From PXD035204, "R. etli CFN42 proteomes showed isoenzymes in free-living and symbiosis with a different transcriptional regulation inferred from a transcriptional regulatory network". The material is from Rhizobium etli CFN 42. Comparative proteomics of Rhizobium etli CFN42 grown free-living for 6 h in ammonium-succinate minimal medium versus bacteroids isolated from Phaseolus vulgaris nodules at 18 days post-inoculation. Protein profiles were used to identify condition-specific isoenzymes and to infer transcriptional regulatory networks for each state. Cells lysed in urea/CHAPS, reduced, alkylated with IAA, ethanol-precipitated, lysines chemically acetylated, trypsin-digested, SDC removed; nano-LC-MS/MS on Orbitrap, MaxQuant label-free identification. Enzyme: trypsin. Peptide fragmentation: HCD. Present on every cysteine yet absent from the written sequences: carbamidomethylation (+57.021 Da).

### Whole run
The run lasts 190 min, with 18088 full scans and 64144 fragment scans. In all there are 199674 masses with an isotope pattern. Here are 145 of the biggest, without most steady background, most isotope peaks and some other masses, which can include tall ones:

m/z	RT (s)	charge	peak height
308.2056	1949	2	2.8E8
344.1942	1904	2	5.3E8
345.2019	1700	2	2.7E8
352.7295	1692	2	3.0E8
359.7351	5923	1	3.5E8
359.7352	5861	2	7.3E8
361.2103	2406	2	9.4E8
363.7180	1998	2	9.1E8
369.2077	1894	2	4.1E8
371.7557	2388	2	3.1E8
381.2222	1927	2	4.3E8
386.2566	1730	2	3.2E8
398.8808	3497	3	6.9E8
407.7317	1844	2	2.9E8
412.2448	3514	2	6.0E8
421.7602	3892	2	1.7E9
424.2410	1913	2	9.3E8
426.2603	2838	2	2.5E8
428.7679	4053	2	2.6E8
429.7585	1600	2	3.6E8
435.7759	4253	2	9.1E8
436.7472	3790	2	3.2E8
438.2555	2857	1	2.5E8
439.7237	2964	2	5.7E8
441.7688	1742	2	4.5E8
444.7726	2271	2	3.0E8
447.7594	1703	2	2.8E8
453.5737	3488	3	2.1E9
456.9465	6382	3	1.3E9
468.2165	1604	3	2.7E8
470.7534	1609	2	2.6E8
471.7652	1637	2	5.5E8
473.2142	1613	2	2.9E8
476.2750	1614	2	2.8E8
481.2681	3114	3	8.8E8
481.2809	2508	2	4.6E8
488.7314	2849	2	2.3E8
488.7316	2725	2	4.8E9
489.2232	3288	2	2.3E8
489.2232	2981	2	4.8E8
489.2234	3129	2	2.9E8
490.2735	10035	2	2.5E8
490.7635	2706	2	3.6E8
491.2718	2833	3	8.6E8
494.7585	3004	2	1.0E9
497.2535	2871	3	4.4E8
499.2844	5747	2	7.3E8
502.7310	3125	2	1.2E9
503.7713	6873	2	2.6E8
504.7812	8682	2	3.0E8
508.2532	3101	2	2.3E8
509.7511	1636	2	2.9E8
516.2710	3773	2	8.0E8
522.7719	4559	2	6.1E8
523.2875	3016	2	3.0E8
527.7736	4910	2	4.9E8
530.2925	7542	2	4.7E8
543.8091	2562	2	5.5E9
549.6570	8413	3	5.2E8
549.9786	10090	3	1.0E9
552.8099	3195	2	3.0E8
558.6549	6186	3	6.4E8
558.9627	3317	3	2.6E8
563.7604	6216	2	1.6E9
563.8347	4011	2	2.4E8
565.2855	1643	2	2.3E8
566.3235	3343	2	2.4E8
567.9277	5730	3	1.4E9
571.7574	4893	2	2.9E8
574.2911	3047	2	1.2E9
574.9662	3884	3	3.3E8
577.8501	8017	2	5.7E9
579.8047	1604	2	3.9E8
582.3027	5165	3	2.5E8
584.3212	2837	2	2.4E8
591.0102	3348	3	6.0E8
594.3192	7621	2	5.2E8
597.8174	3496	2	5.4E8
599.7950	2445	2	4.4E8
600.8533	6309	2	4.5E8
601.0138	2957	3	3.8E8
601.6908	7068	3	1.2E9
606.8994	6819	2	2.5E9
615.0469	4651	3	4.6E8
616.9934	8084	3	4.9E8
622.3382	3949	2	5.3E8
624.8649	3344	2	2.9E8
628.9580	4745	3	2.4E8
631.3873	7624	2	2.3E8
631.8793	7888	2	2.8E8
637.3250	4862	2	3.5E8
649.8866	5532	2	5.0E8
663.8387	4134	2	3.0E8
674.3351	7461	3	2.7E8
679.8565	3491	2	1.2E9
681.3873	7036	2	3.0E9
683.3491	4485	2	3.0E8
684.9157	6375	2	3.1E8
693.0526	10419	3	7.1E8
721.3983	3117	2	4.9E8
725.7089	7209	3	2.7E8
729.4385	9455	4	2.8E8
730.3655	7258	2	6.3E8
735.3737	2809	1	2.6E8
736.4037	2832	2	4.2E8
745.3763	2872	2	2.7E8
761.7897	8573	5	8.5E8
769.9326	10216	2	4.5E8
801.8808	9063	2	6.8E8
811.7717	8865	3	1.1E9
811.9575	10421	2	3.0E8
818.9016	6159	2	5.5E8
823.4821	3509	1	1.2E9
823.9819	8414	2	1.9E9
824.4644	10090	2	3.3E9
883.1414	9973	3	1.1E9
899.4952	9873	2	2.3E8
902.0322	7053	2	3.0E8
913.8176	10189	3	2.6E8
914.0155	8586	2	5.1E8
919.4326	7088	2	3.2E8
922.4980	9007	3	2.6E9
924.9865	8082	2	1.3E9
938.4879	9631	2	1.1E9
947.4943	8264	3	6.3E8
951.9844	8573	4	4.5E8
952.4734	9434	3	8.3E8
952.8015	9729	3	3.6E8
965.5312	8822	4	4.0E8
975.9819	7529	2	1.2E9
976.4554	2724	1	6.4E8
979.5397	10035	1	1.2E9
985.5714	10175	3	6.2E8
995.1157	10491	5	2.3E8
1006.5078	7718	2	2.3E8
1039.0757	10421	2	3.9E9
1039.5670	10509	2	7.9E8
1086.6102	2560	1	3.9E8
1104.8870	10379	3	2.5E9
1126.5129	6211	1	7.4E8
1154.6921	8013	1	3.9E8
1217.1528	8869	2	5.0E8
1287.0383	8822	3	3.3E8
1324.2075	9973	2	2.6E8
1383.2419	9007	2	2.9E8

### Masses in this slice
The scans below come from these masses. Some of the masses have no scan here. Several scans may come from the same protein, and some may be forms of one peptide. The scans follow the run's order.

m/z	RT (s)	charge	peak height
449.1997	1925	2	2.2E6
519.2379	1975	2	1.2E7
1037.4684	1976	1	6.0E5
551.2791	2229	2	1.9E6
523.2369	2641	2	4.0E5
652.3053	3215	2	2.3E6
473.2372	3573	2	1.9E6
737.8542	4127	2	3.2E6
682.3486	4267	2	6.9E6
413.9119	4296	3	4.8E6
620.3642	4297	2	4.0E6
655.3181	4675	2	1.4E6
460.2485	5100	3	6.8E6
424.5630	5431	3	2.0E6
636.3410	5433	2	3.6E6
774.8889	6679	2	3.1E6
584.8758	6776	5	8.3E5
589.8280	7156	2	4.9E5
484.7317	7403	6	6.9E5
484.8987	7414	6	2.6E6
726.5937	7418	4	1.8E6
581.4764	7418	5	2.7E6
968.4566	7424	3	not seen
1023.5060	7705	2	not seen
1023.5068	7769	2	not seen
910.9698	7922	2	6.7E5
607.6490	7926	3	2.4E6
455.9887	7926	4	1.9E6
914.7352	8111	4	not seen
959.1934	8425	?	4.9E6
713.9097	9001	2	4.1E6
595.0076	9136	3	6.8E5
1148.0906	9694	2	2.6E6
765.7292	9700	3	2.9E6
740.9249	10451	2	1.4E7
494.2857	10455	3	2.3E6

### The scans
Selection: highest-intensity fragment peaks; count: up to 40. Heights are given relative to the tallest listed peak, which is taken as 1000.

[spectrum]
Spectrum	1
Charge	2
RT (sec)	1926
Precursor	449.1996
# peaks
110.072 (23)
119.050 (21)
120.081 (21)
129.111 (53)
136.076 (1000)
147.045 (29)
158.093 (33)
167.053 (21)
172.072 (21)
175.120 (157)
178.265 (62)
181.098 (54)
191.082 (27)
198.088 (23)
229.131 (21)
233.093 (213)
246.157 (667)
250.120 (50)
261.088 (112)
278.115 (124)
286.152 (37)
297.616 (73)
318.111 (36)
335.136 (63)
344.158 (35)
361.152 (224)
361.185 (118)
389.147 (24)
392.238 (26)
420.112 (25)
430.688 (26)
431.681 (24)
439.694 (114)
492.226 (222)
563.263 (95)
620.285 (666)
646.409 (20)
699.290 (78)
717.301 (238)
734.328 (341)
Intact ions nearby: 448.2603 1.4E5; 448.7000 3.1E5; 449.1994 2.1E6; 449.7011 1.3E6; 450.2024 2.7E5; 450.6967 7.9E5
Sequence: YNGAMDAR
P(correct): 0.99
Fragment assignments:
immonium Y 136.076
y1-NH3 158.093
int. NG 172.072
y1 175.120
y2-NH3 229.131
y2 246.157
a2 250.120
b2-NH3 261.088
b2 278.115
b3-NH3 318.111
b3 335.136
y3-NH3 344.158
y3 361.185
b4-NH3 389.147
y4 492.226
y5 563.263
y6 620.285
y7-NH3 717.301
y7 734.328

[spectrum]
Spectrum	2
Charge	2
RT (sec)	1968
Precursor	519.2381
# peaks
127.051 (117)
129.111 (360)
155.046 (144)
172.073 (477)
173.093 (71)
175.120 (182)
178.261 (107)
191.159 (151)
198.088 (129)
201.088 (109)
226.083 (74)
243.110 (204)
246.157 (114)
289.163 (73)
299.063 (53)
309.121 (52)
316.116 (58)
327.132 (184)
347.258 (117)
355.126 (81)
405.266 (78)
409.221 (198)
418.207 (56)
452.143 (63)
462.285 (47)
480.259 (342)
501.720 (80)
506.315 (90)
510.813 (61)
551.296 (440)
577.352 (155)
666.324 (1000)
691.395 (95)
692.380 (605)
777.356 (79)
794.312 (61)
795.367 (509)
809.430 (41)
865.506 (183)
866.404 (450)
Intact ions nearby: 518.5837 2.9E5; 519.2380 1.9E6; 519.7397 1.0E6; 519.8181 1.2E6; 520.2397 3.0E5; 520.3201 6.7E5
Sequence: GNAEDAAYAR
P(correct): 0.99
Fragment assignments:
b2-NH3 155.046
b2 172.073
int. AE-CO 173.093
y1 175.120
int. AE 201.088
b3-NH3 226.083
b3 243.110
y2 246.157
int. AED 316.116
b4-NH3 355.126
y3 409.221
y4 480.259
y5 551.296
y6 666.324
y7-H2O 777.356
y7 795.367
y8 866.404

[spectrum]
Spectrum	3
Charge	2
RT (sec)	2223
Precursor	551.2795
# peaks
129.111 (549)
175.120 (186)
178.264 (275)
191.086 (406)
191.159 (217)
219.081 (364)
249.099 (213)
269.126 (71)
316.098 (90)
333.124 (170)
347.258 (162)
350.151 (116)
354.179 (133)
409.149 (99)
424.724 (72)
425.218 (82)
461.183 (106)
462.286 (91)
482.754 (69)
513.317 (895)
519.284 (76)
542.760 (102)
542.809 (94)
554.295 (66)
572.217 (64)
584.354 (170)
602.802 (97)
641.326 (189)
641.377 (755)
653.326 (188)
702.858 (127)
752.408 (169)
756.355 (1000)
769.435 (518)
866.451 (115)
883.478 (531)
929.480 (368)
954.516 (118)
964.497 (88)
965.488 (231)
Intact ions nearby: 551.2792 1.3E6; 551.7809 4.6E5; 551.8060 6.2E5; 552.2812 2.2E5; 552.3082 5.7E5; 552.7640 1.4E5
Sequence: M(ox)ANQGAPQLR
P(correct): 0.99
Fragment assignments:
y1 175.120
a2 191.086
b2 219.081
b3-CH4SO 269.126
b3-NH3 316.098
b3 333.124
int. QGAP 354.179
b4 461.183
y4 513.317
precursor-CH4SO++ 519.284
b6-NH3 572.217
y5 584.354
y6 641.377
y7-NH3 752.408
y7 769.435
y8-NH3 866.451
y8 883.478
y9 954.516

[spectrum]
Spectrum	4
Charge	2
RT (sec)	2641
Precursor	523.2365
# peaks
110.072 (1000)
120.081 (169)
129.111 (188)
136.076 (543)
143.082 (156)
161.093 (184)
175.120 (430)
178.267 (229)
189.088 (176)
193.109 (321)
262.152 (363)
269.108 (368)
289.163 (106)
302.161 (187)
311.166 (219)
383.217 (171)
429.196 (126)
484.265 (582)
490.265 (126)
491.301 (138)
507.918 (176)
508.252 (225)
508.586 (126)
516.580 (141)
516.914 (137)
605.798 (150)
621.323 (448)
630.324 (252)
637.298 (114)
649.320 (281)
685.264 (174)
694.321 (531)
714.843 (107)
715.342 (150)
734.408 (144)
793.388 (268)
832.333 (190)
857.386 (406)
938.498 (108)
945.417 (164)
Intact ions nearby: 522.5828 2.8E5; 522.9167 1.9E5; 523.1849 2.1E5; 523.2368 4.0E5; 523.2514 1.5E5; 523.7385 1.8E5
Sequence: STYGM(ox)LDSR
P(correct): 0.99
Fragment assignments:
immonium Y 136.076
a2 161.093
y1 175.120
b2 189.088
y2 262.152
y7++ 429.196
y4 490.265
y6-CH4SO 630.324
y5 637.298
y6 694.321
y7-CH4SO 793.388
y7 857.386
Probably mixed in: HMTEEGFLHTAHR [z=3] - b2 269.108, y3 383.217, y4 484.265, y5 621.323, b6 685.264, y6 734.408, b7 832.333, y8 938.498, b8 945.417

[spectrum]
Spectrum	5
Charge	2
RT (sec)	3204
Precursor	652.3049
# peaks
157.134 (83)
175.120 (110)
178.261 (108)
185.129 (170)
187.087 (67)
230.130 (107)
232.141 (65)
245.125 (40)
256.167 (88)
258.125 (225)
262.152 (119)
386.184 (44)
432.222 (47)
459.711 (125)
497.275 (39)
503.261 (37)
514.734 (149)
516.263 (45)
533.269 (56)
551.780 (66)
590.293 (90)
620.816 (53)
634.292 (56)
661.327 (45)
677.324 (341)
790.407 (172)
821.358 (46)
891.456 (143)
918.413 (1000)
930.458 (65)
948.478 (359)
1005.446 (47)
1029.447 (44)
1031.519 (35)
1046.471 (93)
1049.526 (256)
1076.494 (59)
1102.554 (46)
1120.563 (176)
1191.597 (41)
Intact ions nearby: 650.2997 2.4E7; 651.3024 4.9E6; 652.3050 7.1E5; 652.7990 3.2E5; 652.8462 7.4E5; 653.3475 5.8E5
Sequence: AWQPCQTAEGR
P(correct): 0.90
Fragment assignments:
y1 175.120
a2 230.130
y2 232.141
b2 258.125
b3 386.184
y4 432.222
y8++ 459.711
y9-H2O++ 514.734
y5 533.269
y6 661.327
y7 821.358
y8 918.413
y9-NH3 1029.447
y9 1046.471

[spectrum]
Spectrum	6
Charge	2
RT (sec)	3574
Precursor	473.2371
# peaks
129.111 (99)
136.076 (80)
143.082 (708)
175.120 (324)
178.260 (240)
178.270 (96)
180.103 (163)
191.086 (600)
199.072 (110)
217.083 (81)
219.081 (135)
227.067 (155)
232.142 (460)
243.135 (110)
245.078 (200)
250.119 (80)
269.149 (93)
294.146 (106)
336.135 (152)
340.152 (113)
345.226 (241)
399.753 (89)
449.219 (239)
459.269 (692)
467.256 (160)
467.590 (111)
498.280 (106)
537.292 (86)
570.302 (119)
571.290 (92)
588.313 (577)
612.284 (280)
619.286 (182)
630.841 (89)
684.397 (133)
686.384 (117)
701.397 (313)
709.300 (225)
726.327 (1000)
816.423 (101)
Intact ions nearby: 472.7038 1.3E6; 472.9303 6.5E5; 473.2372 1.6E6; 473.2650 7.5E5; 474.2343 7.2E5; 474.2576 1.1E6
Sequence: EDLENIGR
P(correct): 0.99
Fragment assignments:
y1 175.120
a2 217.083
b2-H2O 227.067
y2 232.142
b2 245.078
b3-H2O 340.152
y3 345.226
y4 459.269
y5-H2O 570.302
y5-NH3 571.290
y5 588.313
y6 701.397
y7 816.423

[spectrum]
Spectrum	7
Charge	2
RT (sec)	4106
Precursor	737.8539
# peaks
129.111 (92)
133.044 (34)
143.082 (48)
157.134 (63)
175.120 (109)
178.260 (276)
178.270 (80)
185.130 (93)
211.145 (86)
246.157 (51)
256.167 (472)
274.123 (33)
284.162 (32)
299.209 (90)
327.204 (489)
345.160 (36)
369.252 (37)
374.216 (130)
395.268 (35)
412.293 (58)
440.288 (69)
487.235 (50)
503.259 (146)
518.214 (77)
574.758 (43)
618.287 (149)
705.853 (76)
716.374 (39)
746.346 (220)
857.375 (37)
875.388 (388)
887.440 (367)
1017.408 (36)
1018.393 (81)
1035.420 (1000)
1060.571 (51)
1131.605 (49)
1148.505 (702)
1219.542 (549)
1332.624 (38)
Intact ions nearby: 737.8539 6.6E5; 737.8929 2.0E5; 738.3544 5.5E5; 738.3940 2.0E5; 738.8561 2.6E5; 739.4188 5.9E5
Sequence: AAIALCEQDEGAAR
P(correct): 0.99
Fragment assignments:
immonium C(cam) 133.044
b2 143.082
int. AI-CO 157.134
y1 175.120
int. AI 185.130
y2 246.157
b3 256.167
int. LC 274.123
a4 299.209
b4 327.204
int. ALC 345.160
int. AIAL 369.252
y4 374.216
a5 412.293
b5 440.288
y5 503.259
y9++ 518.214
y10++ 574.758
y6 618.287
y7 746.346
y8-H2O 857.375
y8 875.388
y9-H2O 1017.408
y9-NH3 1018.393
y9 1035.420
y10 1148.505
y11 1219.542
y12 1332.624

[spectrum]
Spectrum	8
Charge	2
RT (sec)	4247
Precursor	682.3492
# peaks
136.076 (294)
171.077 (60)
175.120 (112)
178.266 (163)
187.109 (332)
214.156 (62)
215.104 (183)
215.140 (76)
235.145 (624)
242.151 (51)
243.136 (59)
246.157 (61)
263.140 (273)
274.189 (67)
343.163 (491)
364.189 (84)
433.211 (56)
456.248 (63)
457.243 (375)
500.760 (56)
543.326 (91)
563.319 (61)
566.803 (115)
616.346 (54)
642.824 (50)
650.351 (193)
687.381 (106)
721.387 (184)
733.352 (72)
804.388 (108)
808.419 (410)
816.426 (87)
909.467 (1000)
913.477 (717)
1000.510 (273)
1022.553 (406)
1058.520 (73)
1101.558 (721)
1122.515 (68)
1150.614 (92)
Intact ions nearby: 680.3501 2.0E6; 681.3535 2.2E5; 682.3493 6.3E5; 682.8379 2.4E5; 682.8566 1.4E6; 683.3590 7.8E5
Sequence: YVTSPEAQELAR
P(correct): 0.99
Fragment assignments:
immonium Y 136.076
y1 175.120
int. EL-CO 215.140
a2 235.145
int. EL 243.136
y2 246.157
b2 263.140
b3 364.189
b4-H2O 433.211
y8++ 457.243
y9++ 500.760
y5 616.346
y6 687.381
y7 816.426
y8 913.477
y9 1000.510
y10 1101.558

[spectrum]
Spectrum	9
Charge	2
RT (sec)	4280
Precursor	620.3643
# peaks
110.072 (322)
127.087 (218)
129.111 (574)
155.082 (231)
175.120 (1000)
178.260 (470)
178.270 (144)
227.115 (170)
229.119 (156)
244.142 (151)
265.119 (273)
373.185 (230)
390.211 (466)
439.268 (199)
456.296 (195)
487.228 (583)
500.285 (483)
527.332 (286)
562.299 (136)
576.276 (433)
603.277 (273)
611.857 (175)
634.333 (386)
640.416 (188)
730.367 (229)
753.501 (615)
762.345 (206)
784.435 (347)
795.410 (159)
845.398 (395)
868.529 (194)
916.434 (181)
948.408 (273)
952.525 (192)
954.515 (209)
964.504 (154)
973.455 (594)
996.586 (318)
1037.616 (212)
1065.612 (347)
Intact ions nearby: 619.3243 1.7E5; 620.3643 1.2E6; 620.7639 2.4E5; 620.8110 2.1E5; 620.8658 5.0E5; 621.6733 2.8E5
Sequence: SRQDLIAPALR
P(correct): 0.99
Fragment assignments:
y1 175.120
b2-NH3 227.115
int. DL 229.119
b2 244.142
y4-NH3 439.268
y4 456.296
b4 487.228
y5 527.332
precursor-NH3++ 611.857
y6 640.416
y7 753.501
b7 784.435
y8 868.529
b9 952.525
y9 996.586
a10 1037.616
b10 1065.612

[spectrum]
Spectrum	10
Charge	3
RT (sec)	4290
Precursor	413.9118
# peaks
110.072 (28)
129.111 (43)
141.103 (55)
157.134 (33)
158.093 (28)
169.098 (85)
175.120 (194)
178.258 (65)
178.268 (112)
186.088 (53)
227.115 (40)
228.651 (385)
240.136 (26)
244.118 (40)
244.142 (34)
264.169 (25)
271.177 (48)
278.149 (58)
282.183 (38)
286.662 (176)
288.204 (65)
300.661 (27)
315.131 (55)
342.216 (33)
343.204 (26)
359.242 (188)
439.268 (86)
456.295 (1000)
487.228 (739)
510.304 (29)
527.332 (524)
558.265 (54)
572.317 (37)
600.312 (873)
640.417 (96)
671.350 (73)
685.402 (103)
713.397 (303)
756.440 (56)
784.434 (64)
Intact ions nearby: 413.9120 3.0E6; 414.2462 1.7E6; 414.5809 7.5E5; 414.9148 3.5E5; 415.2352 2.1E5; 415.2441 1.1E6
The same neutral mass as scan 9, in a different charge state and at about the same time. The peaks in common include scan 9's b2, b4, b7, y1, y4, y5 and y6.
Sequence: SRQDLIAPALR
P(correct): 0.99
Fragment assignments:
int. AP-CO 141.103
y1-NH3 158.093
int. AP 169.098
y1 175.120
b2-NH3 227.115
y4++ 228.651
int. APA 240.136
b4++ 244.118
b2 244.142
y5++ 264.169
y2-NH3 271.177
int. IAP 282.183
y2 288.204
b5++ 300.661
y3-NH3 342.216
y3 359.242
y4-NH3 439.268
y4 456.295
b4 487.228
y5-NH3 510.304
y5 527.332
a5 572.317
b5 600.312
y6 640.417
a6 685.402
b6 713.397
a7 756.440
b7 784.434

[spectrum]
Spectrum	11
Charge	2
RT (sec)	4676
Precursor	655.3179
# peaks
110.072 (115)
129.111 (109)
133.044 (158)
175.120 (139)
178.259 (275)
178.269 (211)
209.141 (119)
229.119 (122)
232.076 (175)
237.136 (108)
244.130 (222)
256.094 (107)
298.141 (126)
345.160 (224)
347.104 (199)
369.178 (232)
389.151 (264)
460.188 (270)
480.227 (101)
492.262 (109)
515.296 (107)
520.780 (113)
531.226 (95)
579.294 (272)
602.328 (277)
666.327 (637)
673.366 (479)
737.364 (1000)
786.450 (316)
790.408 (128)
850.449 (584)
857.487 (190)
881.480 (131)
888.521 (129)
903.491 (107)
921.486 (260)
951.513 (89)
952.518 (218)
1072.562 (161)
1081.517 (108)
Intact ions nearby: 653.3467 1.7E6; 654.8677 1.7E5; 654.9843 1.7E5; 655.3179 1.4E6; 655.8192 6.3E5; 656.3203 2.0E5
Sequence: LDCALASSGIM(ox)R
P(correct): 0.99
Fragment assignments:
immonium C(cam) 133.044
y1 175.120
b2 229.119
int. CA 232.076
int. CAL 345.160
int. DCA 347.104
b3 389.151
b4 460.188
y4 492.262
y5-CH4SO 515.296
y5 579.294
y6-CH4SO 602.328
y6 666.327
y7-CH4SO 673.366
y7 737.364
y8-CH4SO 786.450
y8 850.449
y9-CH4SO 857.487
y9 921.486
y10 1081.517

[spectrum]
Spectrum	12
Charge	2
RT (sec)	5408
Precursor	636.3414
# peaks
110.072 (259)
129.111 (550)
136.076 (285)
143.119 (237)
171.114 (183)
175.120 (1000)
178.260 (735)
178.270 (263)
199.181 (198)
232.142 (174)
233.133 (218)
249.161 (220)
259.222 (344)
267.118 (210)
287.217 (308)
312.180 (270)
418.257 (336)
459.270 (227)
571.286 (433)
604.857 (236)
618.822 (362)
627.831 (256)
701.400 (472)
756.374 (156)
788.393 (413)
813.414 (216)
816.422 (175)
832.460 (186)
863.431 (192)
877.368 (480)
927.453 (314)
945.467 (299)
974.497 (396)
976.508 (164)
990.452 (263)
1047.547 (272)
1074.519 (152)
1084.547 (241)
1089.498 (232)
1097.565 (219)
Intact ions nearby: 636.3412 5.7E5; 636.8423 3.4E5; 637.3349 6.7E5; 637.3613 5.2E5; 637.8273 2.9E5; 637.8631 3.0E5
Relative to scan 6, the neutral mass is about 326.21 Da heavier. Recurring here: that scan's y1, y2, y4, y6 and y7. Moved by the same mass: that scan's b2 to 571.286 (b5 here).
Sequence: GIREDLENIGR
P(correct): 0.99
Fragment assignments:
a2 143.119
b2 171.114
y1 175.120
y2 232.142
y4 459.270
b5 571.286
precursor-NH3++ 627.831
y6 701.400
b7 813.414
y7 816.422
b8 927.453
y8 945.467
y9-NH3 1084.547
b10 1097.565

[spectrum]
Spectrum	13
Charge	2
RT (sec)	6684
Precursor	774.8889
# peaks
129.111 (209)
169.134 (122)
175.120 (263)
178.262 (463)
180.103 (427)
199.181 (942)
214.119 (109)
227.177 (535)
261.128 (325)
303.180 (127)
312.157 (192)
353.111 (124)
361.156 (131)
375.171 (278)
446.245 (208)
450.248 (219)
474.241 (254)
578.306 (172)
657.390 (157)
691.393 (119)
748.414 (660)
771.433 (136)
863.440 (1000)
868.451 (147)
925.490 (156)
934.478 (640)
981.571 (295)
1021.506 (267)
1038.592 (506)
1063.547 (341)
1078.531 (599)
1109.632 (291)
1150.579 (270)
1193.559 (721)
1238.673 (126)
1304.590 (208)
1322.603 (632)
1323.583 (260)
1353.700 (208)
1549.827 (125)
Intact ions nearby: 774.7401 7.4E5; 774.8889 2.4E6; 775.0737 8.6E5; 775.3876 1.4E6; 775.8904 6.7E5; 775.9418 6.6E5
Sequence: LLEDGSANGLEFQR
P(correct): 0.99
Fragment assignments:
y1 175.120
a2 199.181
b2 227.177
y2 303.180
y3 450.248
y7 863.440
y8 934.478
y9 1021.506
y10 1078.531
y11 1193.559
y12-H2O 1304.590
y12 1322.603

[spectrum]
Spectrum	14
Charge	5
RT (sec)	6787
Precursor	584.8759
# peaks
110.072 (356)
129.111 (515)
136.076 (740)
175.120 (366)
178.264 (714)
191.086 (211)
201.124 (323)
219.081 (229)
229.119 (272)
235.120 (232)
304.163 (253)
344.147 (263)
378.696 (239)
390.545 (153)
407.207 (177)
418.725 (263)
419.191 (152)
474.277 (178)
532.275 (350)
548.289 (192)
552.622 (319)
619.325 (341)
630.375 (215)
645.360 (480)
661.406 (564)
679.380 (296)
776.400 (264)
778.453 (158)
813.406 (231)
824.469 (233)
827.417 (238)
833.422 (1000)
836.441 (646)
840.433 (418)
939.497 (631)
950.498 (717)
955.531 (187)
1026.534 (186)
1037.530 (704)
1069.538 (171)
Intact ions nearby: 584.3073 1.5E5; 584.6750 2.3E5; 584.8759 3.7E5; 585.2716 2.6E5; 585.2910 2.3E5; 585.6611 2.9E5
Sequence: none found

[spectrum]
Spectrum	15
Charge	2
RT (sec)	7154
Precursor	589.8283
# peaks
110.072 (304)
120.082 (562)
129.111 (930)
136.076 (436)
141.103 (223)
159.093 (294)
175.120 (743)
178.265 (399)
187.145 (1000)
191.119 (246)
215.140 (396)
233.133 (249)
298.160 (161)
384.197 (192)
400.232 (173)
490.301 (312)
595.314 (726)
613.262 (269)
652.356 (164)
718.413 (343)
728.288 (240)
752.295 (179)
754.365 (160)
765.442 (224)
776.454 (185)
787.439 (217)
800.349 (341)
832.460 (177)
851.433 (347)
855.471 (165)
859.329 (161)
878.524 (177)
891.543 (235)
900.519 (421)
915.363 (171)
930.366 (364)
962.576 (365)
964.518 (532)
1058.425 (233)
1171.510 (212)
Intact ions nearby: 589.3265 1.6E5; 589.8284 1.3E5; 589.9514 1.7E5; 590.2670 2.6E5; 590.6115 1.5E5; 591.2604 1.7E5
Sequence: TILDM(ox)VTLTR
P(correct): 0.90
Fragment assignments:
y1 175.120
a2 187.145
b2 215.140
y4 490.301
y7-CH4SO 787.439
y7 851.433
y8-CH4SO 900.519
y8 964.518
Probably mixed in: APGYAHLQAMDFMCR [z=3] - y4 613.262, y5 728.288, y6 859.329, y7 930.366, y8 1058.425, y9 1171.510

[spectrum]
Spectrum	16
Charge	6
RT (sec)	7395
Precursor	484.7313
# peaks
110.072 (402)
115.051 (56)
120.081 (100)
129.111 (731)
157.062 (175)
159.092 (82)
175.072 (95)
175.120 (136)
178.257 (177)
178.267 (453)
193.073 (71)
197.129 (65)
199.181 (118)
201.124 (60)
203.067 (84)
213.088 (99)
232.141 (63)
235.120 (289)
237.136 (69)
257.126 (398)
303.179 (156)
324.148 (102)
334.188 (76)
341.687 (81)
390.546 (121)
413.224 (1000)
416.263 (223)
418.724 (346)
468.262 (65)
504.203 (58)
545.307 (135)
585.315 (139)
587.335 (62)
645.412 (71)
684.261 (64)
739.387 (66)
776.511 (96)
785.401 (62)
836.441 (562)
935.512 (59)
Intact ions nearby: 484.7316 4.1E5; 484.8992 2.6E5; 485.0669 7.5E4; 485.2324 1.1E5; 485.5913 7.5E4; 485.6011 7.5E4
Sequence: SDWHGWMGHDPDISLPHVPGHELAGR
P(correct): 0.90
Fragment assignments:
immonium H 110.072
immonium W 159.092
a2 175.072
y1 175.120
b2 203.067
y2 232.141
y3 303.179
int. PHV 334.188
y6++ 341.687
y11+++ 390.546
y4 416.263
y8++ 418.724
y9++ 468.262
y5 545.307
y11++ 585.315
y7 739.387
y8 836.441
y9 935.512

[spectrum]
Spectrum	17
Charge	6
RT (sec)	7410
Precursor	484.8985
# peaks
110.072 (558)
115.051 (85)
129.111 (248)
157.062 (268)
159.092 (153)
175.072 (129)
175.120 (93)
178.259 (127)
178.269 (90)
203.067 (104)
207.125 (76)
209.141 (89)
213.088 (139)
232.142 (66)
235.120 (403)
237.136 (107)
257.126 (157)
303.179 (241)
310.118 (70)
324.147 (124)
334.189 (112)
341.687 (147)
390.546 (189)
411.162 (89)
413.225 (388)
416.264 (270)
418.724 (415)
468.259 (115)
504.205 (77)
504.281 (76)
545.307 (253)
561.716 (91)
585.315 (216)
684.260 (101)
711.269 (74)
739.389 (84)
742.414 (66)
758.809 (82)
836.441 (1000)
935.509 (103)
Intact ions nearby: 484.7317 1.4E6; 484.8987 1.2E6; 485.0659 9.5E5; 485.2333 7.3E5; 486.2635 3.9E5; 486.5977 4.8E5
Sequence: SDWHGWMGHDPDISLPHVPGHELAGR with an M+1 precursor
P(correct): 0.90
Fragment assignments:
immonium H 110.072
immonium W 159.092
a2 175.072
y1 175.120
b2 203.067
int. PH-CO 207.125
int. HV-CO 209.141
int. DP 213.088
y2 232.142
int. PH 235.120
int. HV 237.136
y3 303.179
int. GHD 310.118
int. WH 324.147
int. PHV 334.189
y6++ 341.687
y11+++ 390.546
y4 416.264
y8++ 418.724
y9++ 468.259
y5 545.307
y11++ 585.315
b12++ 711.269
y7 739.389
b13-H2O++ 758.809
y8 836.441
y9 935.509

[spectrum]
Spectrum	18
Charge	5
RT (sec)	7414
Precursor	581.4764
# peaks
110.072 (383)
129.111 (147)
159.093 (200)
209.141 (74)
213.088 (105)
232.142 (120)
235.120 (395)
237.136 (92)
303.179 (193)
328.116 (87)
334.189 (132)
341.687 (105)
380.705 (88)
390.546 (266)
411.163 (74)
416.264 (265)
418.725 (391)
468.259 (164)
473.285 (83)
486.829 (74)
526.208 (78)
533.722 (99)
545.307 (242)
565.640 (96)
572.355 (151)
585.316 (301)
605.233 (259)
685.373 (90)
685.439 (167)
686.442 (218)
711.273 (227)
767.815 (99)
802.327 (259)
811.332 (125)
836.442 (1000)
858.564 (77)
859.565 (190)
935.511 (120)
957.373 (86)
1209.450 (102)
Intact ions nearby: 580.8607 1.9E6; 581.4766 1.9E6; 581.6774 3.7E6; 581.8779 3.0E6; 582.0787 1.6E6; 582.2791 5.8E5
The same neutral mass as scan 16, at another charge and at about the same time. Shared peaks include scan 16's y5, y6++, y8, y8++, y9, y9++, y11++ and y11+++.
Sequence: SDWHGWMGHDPDISLPHVPGHELAGR
P(correct): 0.99
Fragment assignments:
immonium H 110.072
immonium W 159.093
int. HV-CO 209.141
int. DP 213.088
y2 232.142
int. PH 235.120
int. HV 237.136
y3 303.179
int. DPD 328.116
int. PHV 334.189
y6++ 341.687
y11+++ 390.546
y4 416.264
y8++ 418.725
y9++ 468.259
b4 526.208
y5 545.307
y16+++ 565.640
y11++ 585.316
b10++ 605.233
y13++ 685.373
b12++ 711.273
b13++ 767.815
b14-H2O++ 802.327
b14++ 811.332
y8 836.442
y9 935.511
b8 957.373
b10 1209.450

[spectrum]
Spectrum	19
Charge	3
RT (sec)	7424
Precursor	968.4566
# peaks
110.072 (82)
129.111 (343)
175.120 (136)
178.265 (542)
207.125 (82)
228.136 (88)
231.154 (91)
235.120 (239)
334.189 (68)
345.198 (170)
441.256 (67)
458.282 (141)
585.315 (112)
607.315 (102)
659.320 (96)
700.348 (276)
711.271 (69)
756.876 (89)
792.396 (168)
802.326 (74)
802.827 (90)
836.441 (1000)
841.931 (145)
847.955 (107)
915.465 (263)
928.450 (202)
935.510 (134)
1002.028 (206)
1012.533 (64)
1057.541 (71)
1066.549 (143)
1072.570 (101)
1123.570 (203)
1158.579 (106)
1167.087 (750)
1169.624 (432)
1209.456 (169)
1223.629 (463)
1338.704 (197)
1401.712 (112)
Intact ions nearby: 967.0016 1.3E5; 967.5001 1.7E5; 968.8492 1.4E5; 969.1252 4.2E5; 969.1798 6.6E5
Same neutral mass as scan 18, at another charge and at about the same time. Recurring here: that scan's b10, b12++, y8, y9 and y11++.
Sequence: SDWHGWMGHDPDISLPHVPGHELAGR
P(correct): 0.90
Fragment assignments:
immonium H 110.072
y1 175.120
int. PHV 334.189
y11++ 585.315
b12++ 711.271
b14-H2O++ 802.326
b14-H2O++ iso1 802.827
y8 836.441
y16++ 847.955
y9 935.510
y10 1072.570
y11 1169.624
b10 1209.456

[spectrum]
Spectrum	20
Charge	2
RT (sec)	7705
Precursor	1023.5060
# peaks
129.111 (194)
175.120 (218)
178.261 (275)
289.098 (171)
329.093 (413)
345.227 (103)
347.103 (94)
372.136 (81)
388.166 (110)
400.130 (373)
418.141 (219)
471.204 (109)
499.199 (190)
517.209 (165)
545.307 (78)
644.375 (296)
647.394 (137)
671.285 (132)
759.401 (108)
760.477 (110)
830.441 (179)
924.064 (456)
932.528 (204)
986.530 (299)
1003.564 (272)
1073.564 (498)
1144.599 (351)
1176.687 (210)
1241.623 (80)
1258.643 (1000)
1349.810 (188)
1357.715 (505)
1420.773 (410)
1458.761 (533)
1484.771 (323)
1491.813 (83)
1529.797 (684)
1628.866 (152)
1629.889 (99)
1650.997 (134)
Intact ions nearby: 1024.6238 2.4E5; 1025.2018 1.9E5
Sequence: ECGAVATVNASGVADVAEAVR
P(correct): 0.99
Fragment assignments:
y1 175.120
int. CGA 289.098
b3-H2O 329.093
y3 345.227
b3 347.103
int. CGAV 388.166
b4-H2O 400.130
b4 418.141
b5-H2O 499.199
b5 517.209
y5 545.307
y6 644.375
b7-H2O 671.285
y7 759.401
y8 830.441
y10 986.530
y11 1073.564
y12 1144.599
y13-NH3 1241.623
y13 1258.643
y14 1357.715
y15 1458.761
y16 1529.797
y17 1628.866

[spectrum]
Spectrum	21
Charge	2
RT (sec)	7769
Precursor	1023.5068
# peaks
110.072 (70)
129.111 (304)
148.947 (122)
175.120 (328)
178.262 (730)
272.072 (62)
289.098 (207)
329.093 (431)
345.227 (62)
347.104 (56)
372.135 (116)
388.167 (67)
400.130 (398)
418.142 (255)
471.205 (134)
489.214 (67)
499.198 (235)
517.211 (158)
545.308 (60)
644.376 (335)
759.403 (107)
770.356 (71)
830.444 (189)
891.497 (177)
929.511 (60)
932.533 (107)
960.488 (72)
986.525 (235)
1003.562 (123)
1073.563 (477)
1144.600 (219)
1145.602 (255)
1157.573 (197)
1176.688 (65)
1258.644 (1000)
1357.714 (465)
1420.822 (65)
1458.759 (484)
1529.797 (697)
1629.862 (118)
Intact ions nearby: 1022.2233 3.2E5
Same precursor as scan 20. The peaks in common include that scan's y8, y10, y11, y12, y13, y14, y15 and y16.
Sequence: ECGAVATVNASGVADVAEAVR
P(correct): 0.99
Fragment assignments:
y1 175.120
b2-H2O 272.072
int. CGA 289.098
b3-H2O 329.093
y3 345.227
b3 347.104
int. CGAV 388.167
b4-H2O 400.130
b4 418.142
a5 489.214
b5-H2O 499.198
b5 517.211
y5 545.308
y6 644.376
y7 759.403
b8-H2O 770.356
y8 830.444
y9 929.511
y10 986.525
y11 1073.563
y12 1144.600
y12 iso1 1145.602
y13 1258.644
y14 1357.714
y15 1458.759
y16 1529.797

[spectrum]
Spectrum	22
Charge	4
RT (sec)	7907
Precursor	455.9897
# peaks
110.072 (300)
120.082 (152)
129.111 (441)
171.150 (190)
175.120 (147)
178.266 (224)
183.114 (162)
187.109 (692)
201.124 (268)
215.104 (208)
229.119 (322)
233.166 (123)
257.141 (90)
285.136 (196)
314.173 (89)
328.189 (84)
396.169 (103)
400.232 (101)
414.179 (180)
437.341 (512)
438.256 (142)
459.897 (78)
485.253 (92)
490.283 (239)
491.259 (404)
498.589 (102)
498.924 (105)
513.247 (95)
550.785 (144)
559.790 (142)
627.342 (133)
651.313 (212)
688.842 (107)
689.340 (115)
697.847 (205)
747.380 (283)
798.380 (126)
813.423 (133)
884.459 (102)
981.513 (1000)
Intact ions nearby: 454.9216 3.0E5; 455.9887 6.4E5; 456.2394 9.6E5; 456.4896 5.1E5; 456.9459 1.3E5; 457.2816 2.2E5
Sequence: LDVVEFHPAWHALMR
P(correct): 0.99
Fragment assignments:
immonium H 110.072
immonium F 120.082
y1 175.120
int. DV-CO 187.109
a2 201.124
int. DV 215.104
b2 229.119
int. FH-CO 257.141
int. FH 285.136
y5++ 314.173
b3 328.189
int. EFH-H2O 396.169
int. EFH 414.179
y4 490.283
y8++ 491.259
y12+++ 498.589
y12+++ iso1 498.924
int. VEFH 513.247
y9++ 559.790
y5 627.342
y11-H2O++ 688.842
y11-H2O++ iso1 689.340
y11++ 697.847
y12++ 747.380
y6 813.423
y7 884.459
y8 981.513

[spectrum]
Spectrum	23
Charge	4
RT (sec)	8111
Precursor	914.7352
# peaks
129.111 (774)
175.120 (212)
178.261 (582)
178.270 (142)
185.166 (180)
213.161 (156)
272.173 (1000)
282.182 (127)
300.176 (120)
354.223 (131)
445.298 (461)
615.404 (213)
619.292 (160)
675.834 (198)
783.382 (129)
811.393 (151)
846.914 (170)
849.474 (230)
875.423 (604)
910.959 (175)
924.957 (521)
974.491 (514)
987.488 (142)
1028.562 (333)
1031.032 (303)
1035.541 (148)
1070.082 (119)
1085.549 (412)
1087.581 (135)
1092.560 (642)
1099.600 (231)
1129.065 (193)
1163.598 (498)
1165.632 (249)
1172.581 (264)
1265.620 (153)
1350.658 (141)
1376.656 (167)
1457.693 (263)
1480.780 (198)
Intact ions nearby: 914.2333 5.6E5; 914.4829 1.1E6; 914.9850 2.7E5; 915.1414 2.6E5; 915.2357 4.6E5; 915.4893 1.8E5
Sequence: none found

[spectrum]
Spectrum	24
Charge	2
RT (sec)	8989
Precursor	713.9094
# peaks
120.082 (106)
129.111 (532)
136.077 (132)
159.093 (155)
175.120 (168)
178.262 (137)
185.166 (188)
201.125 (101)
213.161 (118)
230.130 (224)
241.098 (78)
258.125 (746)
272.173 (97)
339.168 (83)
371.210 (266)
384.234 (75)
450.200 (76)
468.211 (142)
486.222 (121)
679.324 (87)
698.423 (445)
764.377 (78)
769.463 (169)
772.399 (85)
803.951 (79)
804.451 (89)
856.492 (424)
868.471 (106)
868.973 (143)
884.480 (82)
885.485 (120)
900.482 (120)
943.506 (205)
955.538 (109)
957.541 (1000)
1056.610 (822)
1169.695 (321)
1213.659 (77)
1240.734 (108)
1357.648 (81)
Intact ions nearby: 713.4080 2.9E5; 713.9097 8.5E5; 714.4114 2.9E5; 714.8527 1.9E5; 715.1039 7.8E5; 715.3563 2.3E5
Sequence: WAIVTSAPIELAR
P(correct): 0.99
Fragment assignments:
immonium W 159.093
y1 175.120
int. IV-CO 185.166
int. VT 201.125
int. IV 213.161
a2 230.130
b2 258.125
b3 371.210
y6 698.423
y7 769.463
y8 856.492
y9 957.541
y10 1056.610
y11 1169.695
y12 1240.734

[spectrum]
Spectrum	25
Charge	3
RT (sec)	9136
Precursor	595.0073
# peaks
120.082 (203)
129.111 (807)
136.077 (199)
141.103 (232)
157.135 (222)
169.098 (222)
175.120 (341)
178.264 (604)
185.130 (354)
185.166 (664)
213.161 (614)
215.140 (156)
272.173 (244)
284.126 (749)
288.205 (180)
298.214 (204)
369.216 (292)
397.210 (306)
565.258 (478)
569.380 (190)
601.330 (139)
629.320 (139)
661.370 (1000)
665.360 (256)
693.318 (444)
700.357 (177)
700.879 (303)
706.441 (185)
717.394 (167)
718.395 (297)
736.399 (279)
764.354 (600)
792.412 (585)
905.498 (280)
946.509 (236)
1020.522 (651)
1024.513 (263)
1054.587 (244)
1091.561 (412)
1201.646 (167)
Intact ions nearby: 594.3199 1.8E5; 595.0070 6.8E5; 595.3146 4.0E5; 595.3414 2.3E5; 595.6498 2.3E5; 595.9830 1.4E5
Sequence: no peptide assigned

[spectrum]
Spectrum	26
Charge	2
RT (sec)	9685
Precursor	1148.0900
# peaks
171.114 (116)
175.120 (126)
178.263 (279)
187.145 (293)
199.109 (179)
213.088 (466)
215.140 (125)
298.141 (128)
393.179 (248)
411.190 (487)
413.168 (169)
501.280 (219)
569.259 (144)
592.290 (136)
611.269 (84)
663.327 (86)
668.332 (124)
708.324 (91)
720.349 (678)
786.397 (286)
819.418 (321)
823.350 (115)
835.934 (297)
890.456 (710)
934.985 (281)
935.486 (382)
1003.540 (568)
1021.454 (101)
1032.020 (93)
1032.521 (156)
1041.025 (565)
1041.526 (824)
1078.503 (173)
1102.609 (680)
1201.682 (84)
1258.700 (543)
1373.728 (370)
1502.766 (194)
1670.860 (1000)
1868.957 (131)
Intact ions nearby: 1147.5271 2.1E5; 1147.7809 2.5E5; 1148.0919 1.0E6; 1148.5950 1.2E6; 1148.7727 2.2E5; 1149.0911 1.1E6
Sequence: TLPDPTPAEDGVVIAVGASGLCR
P(correct): 0.99
Fragment assignments:
int. AV 171.114
y1 175.120
a2 187.145
int. PT 199.109
int. PD 213.088
b2 215.140
int. PAE 298.141
int. PDPT 411.190
int. PAED 413.168
int. PAEDGV 569.259
y5 592.290
int. PTPAED 611.269
y6 663.327
y7 720.349
y8 819.418
y17++ 835.934
y9 890.456
y19++ 934.985
y19++ iso1 935.486
y10 1003.540
y21-H2O++ 1032.020
y21-NH3++ 1032.521
y21++ 1041.025
y21++ iso1 1041.526
y11 1102.609
y12 1201.682
y13 1258.700
y14 1373.728
y15 1502.766
y17 1670.860
y19 1868.957

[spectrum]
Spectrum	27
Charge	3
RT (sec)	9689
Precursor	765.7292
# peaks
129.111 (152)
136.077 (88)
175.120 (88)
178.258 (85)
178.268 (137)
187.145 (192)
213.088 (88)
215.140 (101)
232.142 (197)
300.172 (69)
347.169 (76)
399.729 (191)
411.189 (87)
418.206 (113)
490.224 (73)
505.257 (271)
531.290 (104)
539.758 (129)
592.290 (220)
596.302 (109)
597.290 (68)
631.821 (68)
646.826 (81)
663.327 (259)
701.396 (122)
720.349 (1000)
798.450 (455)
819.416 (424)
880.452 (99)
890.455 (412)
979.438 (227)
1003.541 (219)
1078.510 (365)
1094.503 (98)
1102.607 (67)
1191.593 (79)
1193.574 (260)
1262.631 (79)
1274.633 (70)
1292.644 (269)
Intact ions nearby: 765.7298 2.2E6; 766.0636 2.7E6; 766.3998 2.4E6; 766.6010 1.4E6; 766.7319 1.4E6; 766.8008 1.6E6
Same neutral mass as scan 26, in a different charge state and at about the same time. The peaks in common include scan 26's y1, y5, y6, y7, y8, y9, y10 and y11.
Sequence: TLPDPTPAEDGVVIAVGASGLCR
P(correct): 0.99
Fragment assignments:
y1 175.120
a2 187.145
int. PD 213.088
b2 215.140
int. PDPT 411.189
y4 505.257
y5 592.290
y6 663.327
y7 720.349
y8 819.416
y9 890.455
y10 1003.541
b11 1094.503
y11 1102.607
b12 1193.574
b13-H2O 1274.633
b13 1292.644

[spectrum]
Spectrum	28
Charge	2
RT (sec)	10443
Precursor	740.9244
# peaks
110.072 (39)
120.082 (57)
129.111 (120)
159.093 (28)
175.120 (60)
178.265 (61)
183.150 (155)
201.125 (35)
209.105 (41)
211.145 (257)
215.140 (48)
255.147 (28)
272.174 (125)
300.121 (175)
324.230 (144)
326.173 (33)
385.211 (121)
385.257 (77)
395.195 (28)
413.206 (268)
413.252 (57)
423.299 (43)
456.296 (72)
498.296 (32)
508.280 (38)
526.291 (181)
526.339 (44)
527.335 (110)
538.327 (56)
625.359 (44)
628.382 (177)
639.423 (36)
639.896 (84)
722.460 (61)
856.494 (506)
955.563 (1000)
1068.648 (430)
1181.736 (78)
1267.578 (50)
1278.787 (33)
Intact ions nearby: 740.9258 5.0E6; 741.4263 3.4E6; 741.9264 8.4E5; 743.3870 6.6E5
Sequence: SDPLIVDLTAALPR
P(correct): 0.99
Fragment assignments:
y1 175.120
int. PL-CO 183.150
int. PL 211.145
int. LT 215.140
y2-NH3 255.147
y2 272.174
b3 300.121
int. PLI 324.230
int. DPL 326.173
a4 385.211
y3 385.257
b4-H2O 395.195
b4 413.206
int. PLIV 423.299
y4 456.296
a5 498.296
b5-H2O 508.280
b5 526.291
y5 527.335
int. PLIVD 538.327
b6 625.359
y6 628.382
y12++ 639.896
y8 856.494
y9 955.563
y10 1068.648
y11 1181.736
y12 1278.787

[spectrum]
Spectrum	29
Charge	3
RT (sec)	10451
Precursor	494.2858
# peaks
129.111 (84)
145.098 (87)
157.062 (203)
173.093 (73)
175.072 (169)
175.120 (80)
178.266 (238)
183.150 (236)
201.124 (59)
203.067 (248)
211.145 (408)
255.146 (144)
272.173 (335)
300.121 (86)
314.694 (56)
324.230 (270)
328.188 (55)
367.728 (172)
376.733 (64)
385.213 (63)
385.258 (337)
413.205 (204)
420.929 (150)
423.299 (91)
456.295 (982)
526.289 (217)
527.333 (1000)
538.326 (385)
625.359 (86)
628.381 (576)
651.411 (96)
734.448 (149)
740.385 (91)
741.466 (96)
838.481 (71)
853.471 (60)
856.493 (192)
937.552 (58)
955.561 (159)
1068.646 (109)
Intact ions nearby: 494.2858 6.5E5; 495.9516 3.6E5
Same neutral mass as scan 28, in a different charge state and at about the same time. Recurring here: scan 28's y2, y3, y4, y5, y6, y8, y9 and y10.
Sequence: SDPLIVDLTAALPR
P(correct): 0.99
Fragment assignments:
int. TA-CO 145.098
int. TA 173.093
a2 175.072
y1 175.120
int. PL-CO 183.150
b2 203.067
int. PL 211.145
y2-NH3 255.146
y2 272.173
b3 300.121
y6++ 314.694
int. PLI 324.230
int. IVD 328.188
y3 385.258
b4 413.205
int. PLIV 423.299
y4 456.295
b5 526.289
y5 527.333
int. PLIVD 538.326
b6 625.359
y6 628.381
int. PLIVDL 651.411
b7 740.385
y7 741.466
y8-H2O 838.481
b8 853.471
y8 856.493
y9-H2O 937.552
y9 955.561
y10 1068.646

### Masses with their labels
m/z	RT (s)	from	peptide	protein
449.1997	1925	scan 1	YNGAMDAR	ggt2
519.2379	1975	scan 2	GNAEDAAYAR	aidB
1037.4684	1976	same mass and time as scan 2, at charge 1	GNAEDAAYAR	aidB
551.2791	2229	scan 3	M(ox)ANQGAPQLR	aidB
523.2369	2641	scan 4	STYGM(ox)LDSR	aidB
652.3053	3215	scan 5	AWQPCQTAEGR	2-deoxyglucose-6-phosphate phosphatase protein (Q2K9Y7)
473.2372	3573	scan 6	EDLENIGR	aidB
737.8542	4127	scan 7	AAIALCEQDEGAAR	aidB
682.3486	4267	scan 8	YVTSPEAQELAR	aidB
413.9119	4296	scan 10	SRQDLIAPALR	ggt2
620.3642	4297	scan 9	SRQDLIAPALR	ggt2
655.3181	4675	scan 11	LDCALASSGIM(ox)R	aidB
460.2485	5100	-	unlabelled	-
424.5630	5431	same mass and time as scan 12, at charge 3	GIREDLENIGR	aidB
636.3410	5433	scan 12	GIREDLENIGR	aidB
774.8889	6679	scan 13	LLEDGSANGLEFQR	aidB (or a close relative)
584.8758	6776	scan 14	unlabelled	-
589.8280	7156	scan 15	TILDM(ox)VTLTR	aidB
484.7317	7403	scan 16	SDWHGWMGHDPDISLPHVPGHELAGR	Probable alcohol dehydrogenase protein (Q2KAZ2)
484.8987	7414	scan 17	SDWHGWMGHDPDISLPHVPGHELAGR with an M+1 precursor	Probable alcohol dehydrogenase protein (Q2KAZ2)
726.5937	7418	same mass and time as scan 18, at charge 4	SDWHGWMGHDPDISLPHVPGHELAGR	Probable alcohol dehydrogenase protein (Q2KAZ2)
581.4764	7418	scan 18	SDWHGWMGHDPDISLPHVPGHELAGR	Probable alcohol dehydrogenase protein (Q2KAZ2)
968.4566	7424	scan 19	SDWHGWMGHDPDISLPHVPGHELAGR	Probable alcohol dehydrogenase protein (Q2KAZ2)
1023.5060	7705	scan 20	ECGAVATVNASGVADVAEAVR	Probable alcohol dehydrogenase protein (Q2KAZ2)
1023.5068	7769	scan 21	ECGAVATVNASGVADVAEAVR	Probable alcohol dehydrogenase protein (Q2KAZ2)
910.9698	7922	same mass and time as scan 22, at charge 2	LDVVEFHPAWHALMR	aidB
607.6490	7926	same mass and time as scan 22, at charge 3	LDVVEFHPAWHALMR	aidB
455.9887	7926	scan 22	LDVVEFHPAWHALMR	aidB
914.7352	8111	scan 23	unlabelled	-
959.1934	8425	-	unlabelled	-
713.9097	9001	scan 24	WAIVTSAPIELAR	2-deoxyglucose-6-phosphate phosphatase protein (Q2K9Y7)
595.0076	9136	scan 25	unlabelled	-
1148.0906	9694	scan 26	TLPDPTPAEDGVVIAVGASGLCR	Probable alcohol dehydrogenase protein (Q2KAZ2)
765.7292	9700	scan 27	TLPDPTPAEDGVVIAVGASGLCR	Probable alcohol dehydrogenase protein (Q2KAZ2)
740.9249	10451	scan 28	SDPLIVDLTAALPR	aidB
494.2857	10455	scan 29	SDPLIVDLTAALPR	aidB

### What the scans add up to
- Scans 1, 9 and 10: 2 peptides of Glutathione hydrolase proenzyme (ggt2, Q2K4E4). These scans cover residues 151-161 and 562-569 of its 578 residues.
- Scans 2, 3, 4, 6, 7, 8, 11, 12, 13, 15, 22, 28 and 29: 12 peptides of Acyl-CoA dehydrogenase protein (aidB, Q2K9P4). These scans cover residues 28-74, 83-97, 250-263, 297-318, 374-383, 478-491 and 529-537 of its 552 residues. 1 of the peptides could also come from a close relative.
- Scans 5 and 24: 2 peptides of 2-deoxyglucose-6-phosphate phosphatase protein (RHE_CH01546, Q2K9Y7). These scans cover residues 107-119 and 206-216 of its 222 residues.
- Scans 16, 17, 18, 19, 20, 21, 26 and 27: 3 peptides of Probable alcohol dehydrogenase protein (RHE_CH01189, Q2KAZ2). These scans cover residues 17-65 and 207-227 of its 347 residues.